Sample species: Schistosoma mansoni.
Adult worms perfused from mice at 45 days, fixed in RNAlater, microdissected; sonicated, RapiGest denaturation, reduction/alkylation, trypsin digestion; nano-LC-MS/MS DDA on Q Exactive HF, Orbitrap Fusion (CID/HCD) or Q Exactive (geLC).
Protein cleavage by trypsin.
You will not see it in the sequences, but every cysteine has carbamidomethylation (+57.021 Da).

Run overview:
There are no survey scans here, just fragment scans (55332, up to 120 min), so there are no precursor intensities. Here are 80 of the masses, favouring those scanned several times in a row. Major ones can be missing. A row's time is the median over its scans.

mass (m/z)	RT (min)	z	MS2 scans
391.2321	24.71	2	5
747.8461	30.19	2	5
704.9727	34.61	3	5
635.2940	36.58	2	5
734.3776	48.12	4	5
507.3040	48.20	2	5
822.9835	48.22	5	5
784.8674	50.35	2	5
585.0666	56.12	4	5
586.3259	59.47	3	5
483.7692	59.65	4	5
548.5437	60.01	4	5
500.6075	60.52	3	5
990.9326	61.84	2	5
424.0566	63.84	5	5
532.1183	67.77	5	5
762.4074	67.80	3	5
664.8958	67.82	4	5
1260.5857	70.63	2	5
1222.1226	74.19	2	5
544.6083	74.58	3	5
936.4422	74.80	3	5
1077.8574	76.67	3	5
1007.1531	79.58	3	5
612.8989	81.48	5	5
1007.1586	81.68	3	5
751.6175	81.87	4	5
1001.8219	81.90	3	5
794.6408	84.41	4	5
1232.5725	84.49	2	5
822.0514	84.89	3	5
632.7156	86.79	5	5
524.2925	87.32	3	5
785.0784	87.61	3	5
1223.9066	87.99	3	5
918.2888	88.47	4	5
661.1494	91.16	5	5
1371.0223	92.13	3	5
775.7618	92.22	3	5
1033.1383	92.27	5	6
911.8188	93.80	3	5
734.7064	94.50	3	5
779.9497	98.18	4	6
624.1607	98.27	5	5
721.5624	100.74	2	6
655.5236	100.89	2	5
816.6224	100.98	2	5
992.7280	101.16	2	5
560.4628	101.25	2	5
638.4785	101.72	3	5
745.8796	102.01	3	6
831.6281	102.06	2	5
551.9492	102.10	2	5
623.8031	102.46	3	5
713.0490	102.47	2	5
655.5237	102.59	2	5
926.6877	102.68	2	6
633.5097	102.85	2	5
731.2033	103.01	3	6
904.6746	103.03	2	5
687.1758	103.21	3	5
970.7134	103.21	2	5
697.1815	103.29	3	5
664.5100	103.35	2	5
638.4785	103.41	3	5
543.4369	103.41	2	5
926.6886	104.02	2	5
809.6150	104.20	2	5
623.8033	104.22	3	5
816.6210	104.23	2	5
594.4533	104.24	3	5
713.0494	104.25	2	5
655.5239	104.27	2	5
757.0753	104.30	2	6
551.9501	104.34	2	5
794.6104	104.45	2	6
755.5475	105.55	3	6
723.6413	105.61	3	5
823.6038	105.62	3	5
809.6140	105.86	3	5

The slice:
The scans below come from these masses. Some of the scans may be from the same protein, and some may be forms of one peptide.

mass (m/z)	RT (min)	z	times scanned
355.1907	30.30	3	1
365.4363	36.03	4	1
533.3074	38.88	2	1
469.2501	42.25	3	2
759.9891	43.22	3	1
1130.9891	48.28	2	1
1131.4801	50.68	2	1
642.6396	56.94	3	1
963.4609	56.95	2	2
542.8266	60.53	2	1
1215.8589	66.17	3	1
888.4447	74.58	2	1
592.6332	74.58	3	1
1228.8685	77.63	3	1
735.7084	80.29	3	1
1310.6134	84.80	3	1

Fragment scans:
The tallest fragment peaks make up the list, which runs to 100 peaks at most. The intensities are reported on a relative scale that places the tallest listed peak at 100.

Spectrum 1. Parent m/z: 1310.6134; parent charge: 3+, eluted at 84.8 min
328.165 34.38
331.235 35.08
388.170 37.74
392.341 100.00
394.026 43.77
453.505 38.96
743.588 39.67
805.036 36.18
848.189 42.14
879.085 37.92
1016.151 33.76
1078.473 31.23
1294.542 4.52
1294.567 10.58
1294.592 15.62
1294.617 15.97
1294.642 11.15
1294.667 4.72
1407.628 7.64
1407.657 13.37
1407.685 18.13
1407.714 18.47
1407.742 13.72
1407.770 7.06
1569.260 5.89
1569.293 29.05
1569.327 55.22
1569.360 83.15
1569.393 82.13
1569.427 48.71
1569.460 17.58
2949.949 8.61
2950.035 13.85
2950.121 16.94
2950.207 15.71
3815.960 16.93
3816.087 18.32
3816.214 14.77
ID: no peptide assigned

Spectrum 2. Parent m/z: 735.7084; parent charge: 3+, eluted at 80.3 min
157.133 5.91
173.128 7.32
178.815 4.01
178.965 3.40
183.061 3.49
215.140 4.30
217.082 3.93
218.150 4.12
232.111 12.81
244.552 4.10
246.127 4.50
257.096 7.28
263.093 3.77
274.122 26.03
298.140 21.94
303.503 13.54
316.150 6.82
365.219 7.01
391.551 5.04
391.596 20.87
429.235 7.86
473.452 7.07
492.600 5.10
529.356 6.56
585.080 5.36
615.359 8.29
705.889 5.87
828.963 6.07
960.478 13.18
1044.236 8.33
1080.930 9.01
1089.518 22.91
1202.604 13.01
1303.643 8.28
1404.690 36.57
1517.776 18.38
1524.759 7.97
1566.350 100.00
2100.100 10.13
ID: LCVDTVITTLEESEHLFAK
Probability: 0.99
Protein: Centromere/kinetochore protein zw10 homolog (A0A5K4EZM8)
Peak labels:
y2: 218.150
a2: 246.127
b2: 274.122
internal VDT-H2O: 298.140
internal VDT: 316.150
y3: 365.219
internal DTVI: 429.235
y5: 615.359
y8: 960.478
y9: 1089.518
y10: 1202.604
y11: 1303.643
y12: 1404.690
y13: 1517.776

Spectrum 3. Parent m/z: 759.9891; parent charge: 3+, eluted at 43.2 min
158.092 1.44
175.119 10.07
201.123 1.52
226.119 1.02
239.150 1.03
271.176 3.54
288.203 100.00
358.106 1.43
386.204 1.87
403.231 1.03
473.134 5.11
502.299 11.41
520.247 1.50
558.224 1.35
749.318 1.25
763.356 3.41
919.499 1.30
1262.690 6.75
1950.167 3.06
ID: FGPQPSFQM(+15.99)TNDYNN(+0.98)GSNSR
Probability: 0.35
Alternative assignments: FGPQP(+15.99)SFQMTNDYNN(+0.98)GSNSR [0.10]; FGP(+15.99)QPSFQMTNDYNN(+0.98)GSNSR [0.10]
Too few site-determining ions to place the modification firmly.
Protein: Annexin (G4VI63), if the peptide is right
Peak labels for the leading candidate:
y1-NH3: 158.092
y1: 175.119
y5: 520.247
y7: 749.318

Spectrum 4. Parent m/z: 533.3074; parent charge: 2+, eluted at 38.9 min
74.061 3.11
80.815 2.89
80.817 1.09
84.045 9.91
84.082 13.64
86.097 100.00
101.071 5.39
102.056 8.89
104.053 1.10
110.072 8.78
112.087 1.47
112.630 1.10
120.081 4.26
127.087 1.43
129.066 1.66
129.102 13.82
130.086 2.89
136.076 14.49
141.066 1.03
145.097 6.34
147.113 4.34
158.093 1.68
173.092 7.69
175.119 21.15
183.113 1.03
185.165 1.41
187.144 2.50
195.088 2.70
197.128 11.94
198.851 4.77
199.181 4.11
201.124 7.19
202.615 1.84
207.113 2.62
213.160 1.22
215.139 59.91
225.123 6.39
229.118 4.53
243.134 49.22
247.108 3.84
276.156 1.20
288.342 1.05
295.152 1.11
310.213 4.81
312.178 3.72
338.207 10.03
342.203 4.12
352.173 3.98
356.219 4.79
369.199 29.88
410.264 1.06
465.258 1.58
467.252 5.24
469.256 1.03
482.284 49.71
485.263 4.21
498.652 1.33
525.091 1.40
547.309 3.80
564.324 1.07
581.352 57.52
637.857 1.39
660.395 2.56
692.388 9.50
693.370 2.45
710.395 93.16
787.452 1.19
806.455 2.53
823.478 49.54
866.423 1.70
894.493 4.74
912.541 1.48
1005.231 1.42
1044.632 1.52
ID: ELIEVIGHR
Probability: 0.99
Protein: Annexin (G4VI63)
Peak labels:
Imm-E-H2O: 84.045
Imm-L/I: 86.097
a1: 102.056
Imm-H: 110.072
Imm-R-NH3: 112.087
y1-NH3: 158.093
y1: 175.119
internal VI-CO: 185.165
internal GH: 195.088
internal EV-CO: 201.124
internal VI: 213.160
a2: 215.139
b2-H2O: 225.123
internal EV: 229.118
b2: 243.134
y2-NH3: 295.152
y2: 312.178
b3-H2O: 338.207
internal IEV: 342.203
y3-NH3: 352.173
b3: 356.219
y3: 369.199
y4-NH3: 465.258
b4-H2O: 467.252
y4: 482.284
b4: 485.263
y5-NH3: 564.324
y5: 581.352
y6-H2O: 692.388
y6-NH3: 693.370
y6: 710.395
y7-NH3: 806.455
y7: 823.478

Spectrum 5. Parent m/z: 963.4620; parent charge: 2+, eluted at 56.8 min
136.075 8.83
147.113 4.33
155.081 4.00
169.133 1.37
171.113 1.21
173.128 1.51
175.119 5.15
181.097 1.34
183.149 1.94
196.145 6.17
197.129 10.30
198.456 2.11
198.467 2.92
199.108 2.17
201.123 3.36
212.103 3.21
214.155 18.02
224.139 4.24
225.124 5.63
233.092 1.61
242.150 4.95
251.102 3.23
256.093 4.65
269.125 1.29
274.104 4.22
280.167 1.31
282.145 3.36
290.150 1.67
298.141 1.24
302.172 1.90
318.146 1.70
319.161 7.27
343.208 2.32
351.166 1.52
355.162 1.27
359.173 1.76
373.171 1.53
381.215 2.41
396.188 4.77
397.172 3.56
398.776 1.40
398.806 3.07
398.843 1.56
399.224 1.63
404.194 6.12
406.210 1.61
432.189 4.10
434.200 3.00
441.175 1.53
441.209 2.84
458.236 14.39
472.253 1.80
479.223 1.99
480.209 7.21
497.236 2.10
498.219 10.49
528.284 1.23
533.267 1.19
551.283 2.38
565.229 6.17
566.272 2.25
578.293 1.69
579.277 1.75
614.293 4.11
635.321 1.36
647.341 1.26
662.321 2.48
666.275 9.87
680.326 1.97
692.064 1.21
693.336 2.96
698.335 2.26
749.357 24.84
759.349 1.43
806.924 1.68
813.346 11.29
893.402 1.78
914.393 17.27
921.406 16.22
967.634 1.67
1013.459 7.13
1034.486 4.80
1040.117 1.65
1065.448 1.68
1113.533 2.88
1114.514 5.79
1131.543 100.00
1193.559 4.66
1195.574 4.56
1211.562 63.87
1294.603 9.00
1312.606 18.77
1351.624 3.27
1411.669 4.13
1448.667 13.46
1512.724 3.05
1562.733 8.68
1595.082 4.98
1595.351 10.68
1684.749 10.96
ID: YSIGGPGYPIGDSGFPGER
Probability: 0.90
Protein: Annexin (G4VI63)
Peak labels:
Imm-Y: 136.075
y1: 175.119
internal GGP: 212.103
b2-H2O: 233.092
b2: 251.102
internal GGPG: 269.125
internal PGY: 318.146
internal GFPG: 359.173
internal IGDS: 373.171
y4-NH3: 441.209
y4: 458.236
internal PGYPI: 528.284
y11^2+: 566.272
b7-H2O: 614.293
y6: 662.321
y7: 749.357
y9: 921.406
y10: 1034.486
y11-H2O: 1113.533
y11-NH3: 1114.514
y11: 1131.543
y12: 1294.603
y13: 1351.624
y14: 1448.667
y16: 1562.733

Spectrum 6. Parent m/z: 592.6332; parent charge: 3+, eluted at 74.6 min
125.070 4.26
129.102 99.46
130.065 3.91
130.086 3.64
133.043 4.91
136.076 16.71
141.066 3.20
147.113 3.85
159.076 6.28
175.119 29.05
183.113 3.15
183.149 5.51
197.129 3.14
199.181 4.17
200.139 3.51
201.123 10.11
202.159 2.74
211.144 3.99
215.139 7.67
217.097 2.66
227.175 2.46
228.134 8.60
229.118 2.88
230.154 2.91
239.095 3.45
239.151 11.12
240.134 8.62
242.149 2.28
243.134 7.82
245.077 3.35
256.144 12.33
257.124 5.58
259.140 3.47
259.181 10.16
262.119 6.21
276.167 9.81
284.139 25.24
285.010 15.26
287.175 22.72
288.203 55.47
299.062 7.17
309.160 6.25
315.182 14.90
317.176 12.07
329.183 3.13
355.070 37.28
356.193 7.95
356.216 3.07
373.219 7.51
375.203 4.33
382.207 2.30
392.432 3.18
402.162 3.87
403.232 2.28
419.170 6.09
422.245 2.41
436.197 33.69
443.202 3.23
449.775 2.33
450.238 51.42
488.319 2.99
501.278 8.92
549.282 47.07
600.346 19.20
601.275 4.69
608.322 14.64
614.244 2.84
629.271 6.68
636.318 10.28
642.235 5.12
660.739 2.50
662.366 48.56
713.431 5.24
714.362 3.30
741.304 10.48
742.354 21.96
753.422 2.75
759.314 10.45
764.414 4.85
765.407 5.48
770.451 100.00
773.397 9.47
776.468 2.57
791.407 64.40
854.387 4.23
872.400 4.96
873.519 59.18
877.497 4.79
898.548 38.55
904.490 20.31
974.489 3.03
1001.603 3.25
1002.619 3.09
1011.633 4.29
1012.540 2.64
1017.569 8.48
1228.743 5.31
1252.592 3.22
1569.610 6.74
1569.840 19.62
ID: GAGTDEEVLIEILCTR
Probability: 0.99
Protein: Annexin (G4VI63)
Peak labels:
Imm-C(cam): 133.043
y1: 175.119
y2-NH3: 259.140
y2: 276.167
internal LIE: 356.216
b5: 402.162
y3-NH3: 419.170
y3: 436.197
y4: 549.282
b7-H2O: 642.235
y5: 662.366
b8-H2O: 741.304
b8: 759.314
y6-H2O: 773.397
y6: 791.407
b9-H2O: 854.387
b9: 872.400
y7: 904.490
y8: 1017.569
Probably co-isolated: GEGTHFIIPWVQKPIIFDIR/4 at m/z 592.33, with y2 288.203, y3 403.232, b6 629.271, b7 742.354, y6 776.468, y7 873.519, y10 1228.743

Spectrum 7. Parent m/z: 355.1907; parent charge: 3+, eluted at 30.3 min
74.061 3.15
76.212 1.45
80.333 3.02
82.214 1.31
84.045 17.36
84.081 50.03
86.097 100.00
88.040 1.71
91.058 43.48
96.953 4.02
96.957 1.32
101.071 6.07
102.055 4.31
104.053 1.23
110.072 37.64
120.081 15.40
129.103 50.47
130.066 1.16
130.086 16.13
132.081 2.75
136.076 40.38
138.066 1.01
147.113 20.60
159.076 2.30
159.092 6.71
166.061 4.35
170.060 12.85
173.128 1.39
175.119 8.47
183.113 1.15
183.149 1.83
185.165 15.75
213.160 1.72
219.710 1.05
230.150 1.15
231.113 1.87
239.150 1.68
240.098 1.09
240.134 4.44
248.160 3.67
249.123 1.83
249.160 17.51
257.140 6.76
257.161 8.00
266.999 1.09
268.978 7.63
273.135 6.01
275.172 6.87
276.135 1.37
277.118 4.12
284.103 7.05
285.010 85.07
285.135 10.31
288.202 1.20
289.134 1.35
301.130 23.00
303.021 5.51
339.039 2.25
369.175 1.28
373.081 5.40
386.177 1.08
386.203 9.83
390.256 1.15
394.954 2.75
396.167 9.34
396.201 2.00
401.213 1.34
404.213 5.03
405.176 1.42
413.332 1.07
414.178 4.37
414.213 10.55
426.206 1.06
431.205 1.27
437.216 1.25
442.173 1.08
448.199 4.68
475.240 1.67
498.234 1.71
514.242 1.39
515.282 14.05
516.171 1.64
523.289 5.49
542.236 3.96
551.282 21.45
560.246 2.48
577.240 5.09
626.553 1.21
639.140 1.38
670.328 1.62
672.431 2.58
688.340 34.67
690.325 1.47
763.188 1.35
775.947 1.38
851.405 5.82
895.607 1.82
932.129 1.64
ID: VLYHFEQK
Probability: 0.99
Protein: Prostamide/prostaglandin F synthase (A0A5K4EYR3)
Peak labels:
y1^2+: 74.061
Imm-E-H2O: 84.045
Imm-K-NH3: 84.081
Imm-L/I: 86.097
Imm-Q: 101.071
Imm-E: 102.055
Imm-H: 110.072
Imm-F: 120.081
y1-H2O: 129.103
y1-NH3: 130.086
Imm-Y: 136.076
y1: 147.113
a2: 185.165
b2: 213.160
y2-H2O: 257.161
y2: 275.172
y3-H2O: 386.203
internal HFE-H2O: 396.167
y3: 404.213
internal FEQ: 405.176
internal HFE: 414.178
internal LYH: 414.213
y6^2+: 426.206
internal YHF: 448.199
internal HFEQ: 542.236
y4: 551.282
internal YHFE: 577.240
y5-H2O: 670.328
y5: 688.340
y6: 851.405

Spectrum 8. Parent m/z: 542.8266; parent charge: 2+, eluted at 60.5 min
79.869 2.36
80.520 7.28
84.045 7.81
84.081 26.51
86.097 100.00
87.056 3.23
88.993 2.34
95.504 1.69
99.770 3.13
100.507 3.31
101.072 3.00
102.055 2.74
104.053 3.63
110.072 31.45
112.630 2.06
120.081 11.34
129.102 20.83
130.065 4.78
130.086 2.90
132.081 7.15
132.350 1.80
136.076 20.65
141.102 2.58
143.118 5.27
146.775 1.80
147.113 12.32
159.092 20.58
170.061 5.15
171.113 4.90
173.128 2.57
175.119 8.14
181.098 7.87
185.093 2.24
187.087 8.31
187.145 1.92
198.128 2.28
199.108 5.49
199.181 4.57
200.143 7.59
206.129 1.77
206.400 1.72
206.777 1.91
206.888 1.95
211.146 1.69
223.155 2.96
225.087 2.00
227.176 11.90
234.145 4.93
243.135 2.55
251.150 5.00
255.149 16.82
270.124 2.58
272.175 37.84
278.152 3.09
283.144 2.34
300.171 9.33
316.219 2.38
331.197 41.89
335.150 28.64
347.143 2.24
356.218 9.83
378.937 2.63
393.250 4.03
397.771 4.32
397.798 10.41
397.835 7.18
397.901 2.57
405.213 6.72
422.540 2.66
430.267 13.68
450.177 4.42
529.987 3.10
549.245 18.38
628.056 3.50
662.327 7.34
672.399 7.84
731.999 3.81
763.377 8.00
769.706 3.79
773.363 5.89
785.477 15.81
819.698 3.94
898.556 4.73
ID: WIILEVPSK
Probability: 0.99
Protein: Centromere/kinetochore protein zw10 homolog (A0A5K4EZM8)
Peak labels:
Imm-E-H2O: 84.045
Imm-K-NH3: 84.081
Imm-L/I: 86.097
Imm-E: 102.055
y1-H2O: 129.102
y1-NH3: 130.086
y1: 147.113
Imm-W: 159.092
y2: 234.145
a2: 272.175
b2: 300.171
y3: 331.197
internal ILE: 356.218
y4: 430.267
y6: 672.399
y7: 785.477
y8: 898.556

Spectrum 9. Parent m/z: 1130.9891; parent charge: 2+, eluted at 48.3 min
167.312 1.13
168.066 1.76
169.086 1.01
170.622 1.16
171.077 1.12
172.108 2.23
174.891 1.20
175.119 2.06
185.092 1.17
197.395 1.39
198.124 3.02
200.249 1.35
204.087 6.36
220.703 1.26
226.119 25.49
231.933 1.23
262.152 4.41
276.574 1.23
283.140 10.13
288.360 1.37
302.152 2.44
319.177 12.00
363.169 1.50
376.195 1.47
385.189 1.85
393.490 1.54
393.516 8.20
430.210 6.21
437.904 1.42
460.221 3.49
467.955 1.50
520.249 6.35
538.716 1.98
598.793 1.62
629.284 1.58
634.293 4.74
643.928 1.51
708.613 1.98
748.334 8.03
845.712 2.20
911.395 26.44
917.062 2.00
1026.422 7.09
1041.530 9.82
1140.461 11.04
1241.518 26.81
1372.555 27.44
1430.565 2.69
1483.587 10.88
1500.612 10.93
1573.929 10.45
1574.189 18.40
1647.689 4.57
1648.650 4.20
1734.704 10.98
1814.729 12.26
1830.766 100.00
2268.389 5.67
ID: FGPQPSFQMTNDYNNGSNSR
Probability: 0.99
Protein: Annexin (G4VI63)
Peak labels:
y1: 175.119
internal PS: 185.092
internal PQ-CO: 198.124
internal PQ: 226.119
y2: 262.152
internal GPQ: 283.140
b3: 302.152
internal SFQ: 363.169
y3: 376.195
b4: 430.210
internal QPSF: 460.221
y5: 520.249
y6: 634.293
y7: 748.334
y8: 911.395
y9: 1026.422
y10: 1140.461
y11: 1241.518
y12: 1372.555
y13-NH3: 1483.587
y13: 1500.612
y14: 1647.689
y15: 1734.704
y16-NH3: 1814.729

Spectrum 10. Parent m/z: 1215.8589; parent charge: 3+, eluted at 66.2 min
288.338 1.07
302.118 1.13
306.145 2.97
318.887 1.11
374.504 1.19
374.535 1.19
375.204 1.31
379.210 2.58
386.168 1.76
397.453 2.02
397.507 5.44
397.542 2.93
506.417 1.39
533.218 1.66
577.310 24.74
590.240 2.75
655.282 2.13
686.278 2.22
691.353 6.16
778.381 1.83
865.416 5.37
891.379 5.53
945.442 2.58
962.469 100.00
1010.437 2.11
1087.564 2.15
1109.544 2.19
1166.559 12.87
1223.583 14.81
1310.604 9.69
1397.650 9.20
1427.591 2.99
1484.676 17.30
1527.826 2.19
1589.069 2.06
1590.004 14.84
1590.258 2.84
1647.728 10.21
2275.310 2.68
ID: TGFMGGGPGFTGGTSDYTSGYYSSSGGFPSSNPTGFR
Probability: 0.90
Protein: Annexin (G4VI63)
Peak labels:
b3: 306.145
y3: 379.210
internal PSSN: 386.168
b6-H2O: 533.218
y5: 577.310
b7-H2O: 590.240
y6: 691.353
y7: 778.381
y8: 865.416
b10-H2O: 891.379
y9-NH3: 945.442
y9: 962.469
b11: 1010.437
y10: 1109.544
y11: 1166.559
y12: 1223.583
y13: 1310.604
y14: 1397.650
b16: 1427.591
y15: 1484.676
y16: 1647.728

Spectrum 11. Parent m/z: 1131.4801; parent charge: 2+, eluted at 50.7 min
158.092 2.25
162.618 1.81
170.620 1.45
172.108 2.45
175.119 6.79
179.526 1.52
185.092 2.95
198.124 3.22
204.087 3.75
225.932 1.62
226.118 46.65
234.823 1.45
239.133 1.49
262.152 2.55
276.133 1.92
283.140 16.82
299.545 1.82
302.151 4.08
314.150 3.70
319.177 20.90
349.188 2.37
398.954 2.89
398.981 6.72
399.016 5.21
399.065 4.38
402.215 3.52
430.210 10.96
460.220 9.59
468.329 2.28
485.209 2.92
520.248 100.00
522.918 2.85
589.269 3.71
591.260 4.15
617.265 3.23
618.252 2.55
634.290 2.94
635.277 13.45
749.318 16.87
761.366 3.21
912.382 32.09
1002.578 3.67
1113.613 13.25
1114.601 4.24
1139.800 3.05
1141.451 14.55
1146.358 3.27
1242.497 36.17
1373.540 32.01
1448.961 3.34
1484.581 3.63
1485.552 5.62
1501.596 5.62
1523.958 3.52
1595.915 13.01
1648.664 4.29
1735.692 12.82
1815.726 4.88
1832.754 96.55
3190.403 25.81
Relative to scan 9, the neutral mass is about 0.98 Da heavier. Recurring here: that scan's b3, b4, y1, y2 and y5. Shifted by that mass: that scan's y6 to 635.277, y7 to 749.318, y8 to 912.382, y10 to 1141.451, y11 to 1242.497.
ID: FGPQPSFQMTNDYNN(+0.98)GSNSR
Probability: 0.98
Protein: Annexin (G4VI63)
Peak labels:
y1-NH3: 158.092
y1: 175.119
internal PS: 185.092
internal PQ-CO: 198.124
internal PQ: 226.118
y2: 262.152
internal FQ: 276.133
internal GPQ: 283.140
b3: 302.151
a4: 402.215
b4: 430.210
internal QPSF: 460.220
y5: 520.248
internal PSFQM: 591.260
y6-H2O: 617.265
y6-NH3: 618.252
y6: 635.277
y7: 749.318
b7: 761.366
y8: 912.382
y10: 1141.451
y11: 1242.497
y12: 1373.540
y13-NH3: 1484.581
y13: 1501.596
y14: 1648.664
y15: 1735.692
y16-NH3: 1815.726
y16: 1832.754

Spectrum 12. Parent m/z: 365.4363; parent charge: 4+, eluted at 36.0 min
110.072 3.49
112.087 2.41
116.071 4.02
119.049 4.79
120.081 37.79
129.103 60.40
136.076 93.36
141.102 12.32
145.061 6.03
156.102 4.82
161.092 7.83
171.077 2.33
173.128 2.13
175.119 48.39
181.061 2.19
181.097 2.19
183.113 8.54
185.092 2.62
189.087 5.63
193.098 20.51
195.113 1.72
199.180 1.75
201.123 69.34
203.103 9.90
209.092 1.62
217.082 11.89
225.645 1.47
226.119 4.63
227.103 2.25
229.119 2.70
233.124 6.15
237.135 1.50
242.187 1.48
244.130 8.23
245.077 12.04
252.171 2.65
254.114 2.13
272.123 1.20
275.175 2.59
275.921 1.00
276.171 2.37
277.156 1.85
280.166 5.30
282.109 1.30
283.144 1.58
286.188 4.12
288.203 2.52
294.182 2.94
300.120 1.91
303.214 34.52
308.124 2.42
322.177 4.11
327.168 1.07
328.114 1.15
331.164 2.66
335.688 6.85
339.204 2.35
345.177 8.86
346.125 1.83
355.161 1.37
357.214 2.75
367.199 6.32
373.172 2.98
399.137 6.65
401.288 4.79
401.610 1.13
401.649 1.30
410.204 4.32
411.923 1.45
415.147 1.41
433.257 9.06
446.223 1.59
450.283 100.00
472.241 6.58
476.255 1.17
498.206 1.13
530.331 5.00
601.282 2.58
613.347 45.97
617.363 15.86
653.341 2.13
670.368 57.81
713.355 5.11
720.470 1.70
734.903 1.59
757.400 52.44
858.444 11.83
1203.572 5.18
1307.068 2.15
ID: DLKDETSGYFKR
Probability: 0.99
Protein: Annexin (G4VI63)
Peak labels:
Imm-R-NH3: 112.087
Imm-F: 120.081
Imm-Y: 136.076
internal SG: 145.061
internal TS-CO: 161.092
internal TS-H2O: 171.077
y1: 175.119
internal TS: 189.087
a2: 201.123
internal DE-CO: 217.082
y3^2+: 225.645
b2: 229.119
internal LK: 242.187
internal KD: 244.130
internal DE: 245.077
internal FK: 276.171
y2-NH3: 286.188
y2: 303.214
internal SGY: 308.124
internal DET-H2O: 328.114
y5^2+: 335.688
b3-H2O: 339.204
internal DET: 346.125
internal KDE-H2O: 355.161
b3: 357.214
internal KDE: 373.172
y3-NH3: 433.257
y3: 450.283
b4: 472.241
b5: 601.282
y4: 613.347
y5-NH3: 653.341
y5: 670.368
y6: 757.400
y7: 858.444

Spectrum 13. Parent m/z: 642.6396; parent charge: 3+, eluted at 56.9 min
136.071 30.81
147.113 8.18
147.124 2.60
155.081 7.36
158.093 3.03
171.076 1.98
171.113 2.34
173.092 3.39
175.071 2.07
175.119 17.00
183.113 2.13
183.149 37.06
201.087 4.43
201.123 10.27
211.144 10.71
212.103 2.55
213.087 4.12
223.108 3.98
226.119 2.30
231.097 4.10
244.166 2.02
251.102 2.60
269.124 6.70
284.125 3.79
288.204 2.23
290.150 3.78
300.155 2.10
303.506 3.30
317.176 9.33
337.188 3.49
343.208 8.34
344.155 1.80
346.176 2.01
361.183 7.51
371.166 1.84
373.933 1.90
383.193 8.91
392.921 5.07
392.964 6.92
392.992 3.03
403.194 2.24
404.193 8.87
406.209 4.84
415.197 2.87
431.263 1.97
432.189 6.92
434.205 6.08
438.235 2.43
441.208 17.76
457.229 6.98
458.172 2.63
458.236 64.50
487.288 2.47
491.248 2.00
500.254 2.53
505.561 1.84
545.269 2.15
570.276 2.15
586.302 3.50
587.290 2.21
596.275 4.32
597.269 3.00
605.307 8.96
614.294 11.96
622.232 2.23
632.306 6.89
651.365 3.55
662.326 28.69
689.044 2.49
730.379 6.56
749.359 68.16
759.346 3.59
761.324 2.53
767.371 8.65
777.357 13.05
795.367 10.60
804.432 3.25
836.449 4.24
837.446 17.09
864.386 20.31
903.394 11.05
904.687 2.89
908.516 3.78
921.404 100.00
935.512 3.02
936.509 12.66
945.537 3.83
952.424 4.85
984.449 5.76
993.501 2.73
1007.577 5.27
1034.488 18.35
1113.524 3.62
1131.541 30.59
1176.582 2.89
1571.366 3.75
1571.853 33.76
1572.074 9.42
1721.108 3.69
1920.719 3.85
The same neutral mass as scan 5, at another charge and at about the same time. Shared peaks include that scan's b2, y1, y4, y6, y7, y9, y10 and y11.
ID: YSIGGPGYPIGDSGFPGER
Probability: 0.99
Protein: Annexin (G4VI63)
Peak labels:
internal GP: 155.081
y1-NH3: 158.093
internal IG: 171.113
y1: 175.119
internal SI-H2O: 183.113
internal PI-CO: 183.149
internal SI: 201.123
internal PI: 211.144
internal GGP: 212.103
a2: 223.108
b2: 251.102
internal GGPG: 269.124
internal PGE: 284.125
y3-NH3: 344.155
b3-H2O: 346.176
y3: 361.183
internal PIGD: 383.193
b4-H2O: 403.194
internal PGYP: 415.197
y4-NH3: 441.208
y4: 458.236
y5-H2O: 587.290
y5: 605.307
b7-H2O: 614.294
b7: 632.306
y6: 662.326
y7: 749.359
a8: 767.371
b8-H2O: 777.357
b8: 795.367
y8: 864.386
y9-H2O: 903.394
y9: 921.404
y10: 1034.488
y11-H2O: 1113.524
y11: 1131.541

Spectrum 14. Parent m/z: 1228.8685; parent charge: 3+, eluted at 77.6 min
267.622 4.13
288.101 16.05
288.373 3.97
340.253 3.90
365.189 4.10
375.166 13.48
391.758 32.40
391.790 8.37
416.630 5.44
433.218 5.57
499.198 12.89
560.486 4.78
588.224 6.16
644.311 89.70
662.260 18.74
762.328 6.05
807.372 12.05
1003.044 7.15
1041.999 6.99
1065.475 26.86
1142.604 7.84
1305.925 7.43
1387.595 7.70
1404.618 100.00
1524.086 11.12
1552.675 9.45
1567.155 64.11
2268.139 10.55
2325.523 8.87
ID: (+42.01)-MNPNYPDLSAWNLSGSQDTFPNQGSNYPNGNSR
Probability: 0.90
Protein: Annexin (G4VI63)
Peak labels:
b2: 288.101
internal PNY: 375.166
y4: 433.218
b4: 499.198
y6: 644.311
b5: 662.260
y7: 807.372
y10: 1065.475
y13-NH3: 1387.595
y13: 1404.618

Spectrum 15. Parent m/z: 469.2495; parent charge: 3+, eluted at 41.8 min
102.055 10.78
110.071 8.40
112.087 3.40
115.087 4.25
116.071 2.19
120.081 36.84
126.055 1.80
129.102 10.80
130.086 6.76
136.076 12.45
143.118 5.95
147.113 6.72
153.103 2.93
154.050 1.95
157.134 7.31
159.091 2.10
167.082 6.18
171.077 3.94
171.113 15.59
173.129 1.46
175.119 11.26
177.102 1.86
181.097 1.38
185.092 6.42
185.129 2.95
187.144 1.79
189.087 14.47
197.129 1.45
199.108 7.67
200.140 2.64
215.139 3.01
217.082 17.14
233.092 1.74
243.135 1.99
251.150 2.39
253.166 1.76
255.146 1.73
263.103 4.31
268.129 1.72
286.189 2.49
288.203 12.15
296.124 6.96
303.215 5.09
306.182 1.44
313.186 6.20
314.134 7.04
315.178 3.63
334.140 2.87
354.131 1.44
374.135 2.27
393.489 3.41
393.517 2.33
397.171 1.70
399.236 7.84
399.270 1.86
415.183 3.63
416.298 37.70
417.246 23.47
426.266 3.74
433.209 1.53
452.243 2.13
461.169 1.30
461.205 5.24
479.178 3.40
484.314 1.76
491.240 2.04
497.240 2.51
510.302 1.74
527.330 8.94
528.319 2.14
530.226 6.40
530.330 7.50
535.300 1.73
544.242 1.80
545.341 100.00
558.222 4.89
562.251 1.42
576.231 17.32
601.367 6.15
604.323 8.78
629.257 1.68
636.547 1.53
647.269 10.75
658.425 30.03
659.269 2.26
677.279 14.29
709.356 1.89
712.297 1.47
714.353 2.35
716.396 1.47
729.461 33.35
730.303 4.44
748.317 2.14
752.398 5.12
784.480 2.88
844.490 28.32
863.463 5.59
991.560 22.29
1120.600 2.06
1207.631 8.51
ID: TPSEFDAIELRK
Probability: 0.99
Protein: Annexin (G4VI63)
Peak labels:
Imm-E: 102.055
Imm-R-NH3: 112.087
Imm-F: 120.081
y1-H2O: 129.102
y1-NH3: 130.086
y1: 147.113
internal AI-CO: 157.134
internal PS-H2O: 167.082
a2: 171.113
b2-H2O: 181.097
internal PS: 185.092
internal AI: 185.129
internal SE-CO: 189.087
b2: 199.108
y3-NH3^2+: 200.140
internal IE-CO: 215.139
internal SE: 217.082
internal IE: 243.135
internal FD: 263.103
b3-H2O: 268.129
y2-NH3: 286.189
internal PSE-H2O: 296.124
y2: 303.215
internal PSE: 314.134
internal FDA: 334.140
b4-H2O: 397.171
internal ELR: 399.236
y3-NH3: 399.270
b4: 415.183
y3: 416.298
internal PSEF: 461.205
internal SEFD: 479.178
y4-H2O: 527.330
y4-NH3: 528.319
b5-H2O: 544.242
y4: 545.341
b5: 562.251
internal PSEFD: 576.231
y10^2+: 604.323
internal PSEFDA: 647.269
y5: 658.425
b6-H2O: 659.269
b6: 677.279
y6: 729.461
b7-H2O: 730.303
b7: 748.317
y7: 844.490
y8: 991.560
y9: 1120.600
y10: 1207.631

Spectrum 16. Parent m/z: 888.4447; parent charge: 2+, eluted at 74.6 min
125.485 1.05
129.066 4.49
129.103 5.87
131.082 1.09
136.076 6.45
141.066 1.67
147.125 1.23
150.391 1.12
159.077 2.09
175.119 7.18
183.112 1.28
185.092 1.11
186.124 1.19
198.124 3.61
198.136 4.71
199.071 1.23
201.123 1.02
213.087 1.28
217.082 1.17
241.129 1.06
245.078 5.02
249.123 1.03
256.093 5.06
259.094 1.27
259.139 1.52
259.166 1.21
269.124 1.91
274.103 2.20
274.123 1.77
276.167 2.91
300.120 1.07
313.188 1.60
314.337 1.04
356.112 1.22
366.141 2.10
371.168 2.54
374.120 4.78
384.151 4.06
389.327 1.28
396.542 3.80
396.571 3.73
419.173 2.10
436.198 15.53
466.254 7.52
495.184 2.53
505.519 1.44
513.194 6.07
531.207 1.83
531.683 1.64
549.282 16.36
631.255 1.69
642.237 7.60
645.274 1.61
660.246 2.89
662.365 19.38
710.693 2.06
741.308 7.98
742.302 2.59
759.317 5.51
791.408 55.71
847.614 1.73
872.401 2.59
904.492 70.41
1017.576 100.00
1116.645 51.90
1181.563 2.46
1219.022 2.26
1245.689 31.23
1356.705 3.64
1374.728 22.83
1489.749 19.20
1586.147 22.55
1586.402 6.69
Same neutral mass as scan 6, at another charge and at about the same time. Recurring here: that scan's y1, y2, y3, y4, y5, y6, y7 and y8.
ID: GAGTDEEVLIEILCTR
Probability: 0.99
Protein: Annexin (G4VI63)
Peak labels:
b2: 129.066
internal GT-CO: 131.082
internal GT-H2O: 141.066
internal GT: 159.077
y1: 175.119
internal TD-H2O: 199.071
internal TD: 217.082
internal DE: 245.078
internal GTD-H2O: 256.093
internal EE: 259.094
y2-NH3: 259.139
b4-H2O: 269.124
internal GTD: 274.103
internal LC: 274.123
y2: 276.167
internal DEE-H2O: 356.112
internal DEE: 374.120
b5-H2O: 384.151
y3-NH3: 419.173
y3: 436.198
b6-H2O: 513.194
b6: 531.207
y4: 549.282
b7-H2O: 642.237
b7: 660.246
y5: 662.365
b8-H2O: 741.308
b8: 759.317
y6: 791.408
b9: 872.401
y7: 904.492
y8: 1017.576
y9: 1116.645
y10: 1245.689
y11: 1374.728
y12: 1489.749

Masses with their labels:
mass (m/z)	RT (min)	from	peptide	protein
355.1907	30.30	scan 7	VLYHFEQK	Prostamide/prostaglandin F synthase (A0A5K4EYR3)
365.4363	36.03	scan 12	DLKDETSGYFKR	Annexin (G4VI63)
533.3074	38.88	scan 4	ELIEVIGHR	Annexin (G4VI63)
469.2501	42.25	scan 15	TPSEFDAIELRK	Annexin (G4VI63)
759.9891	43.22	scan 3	FGPQPSFQM(+15.99)TNDYNN(+0.98)GSNSR (only a guess)	Annexin (G4VI63), if the peptide is right
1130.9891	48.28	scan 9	FGPQPSFQMTNDYNNGSNSR	Annexin (G4VI63)
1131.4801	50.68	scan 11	FGPQPSFQMTNDYNN(+0.98)GSNSR	Annexin (G4VI63)
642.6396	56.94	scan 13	YSIGGPGYPIGDSGFPGER	Annexin (G4VI63)
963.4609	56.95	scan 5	YSIGGPGYPIGDSGFPGER	Annexin (G4VI63)
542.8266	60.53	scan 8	WIILEVPSK	Centromere/kinetochore protein zw10 homolog (A0A5K4EZM8)
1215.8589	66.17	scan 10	TGFMGGGPGFTGGTSDYTSGYYSSSGGFPSSNPTGFR	Annexin (G4VI63)
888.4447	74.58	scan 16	GAGTDEEVLIEILCTR	Annexin (G4VI63)
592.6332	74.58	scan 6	GAGTDEEVLIEILCTR	Annexin (G4VI63)
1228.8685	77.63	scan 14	(+42.01)-MNPNYPDLSAWNLSGSQDTFPNQGSNYPNGNSR	Annexin (G4VI63)
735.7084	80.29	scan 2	LCVDTVITTLEESEHLFAK	Centromere/kinetochore protein zw10 homolog (A0A5K4EZM8)
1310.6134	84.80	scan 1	not assigned	-

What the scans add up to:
- Scans 2 and 8: 2 peptides of Centromere/kinetochore protein zw10 homolog (A0A5K4EZM8). These scans cover residues 170-188 and 225-233 of its 1090 residues.
- Scans 4, 5, 6, 9, 10, 11, 12, 13, 14, 15 and 16: 8 peptides of Annexin (G4VI63). These scans cover residues 1-52, 74-110, 139-158, 205-213, 255-266, 270-285 and 309-320 of its 487 residues. Scan 3 may belong here too.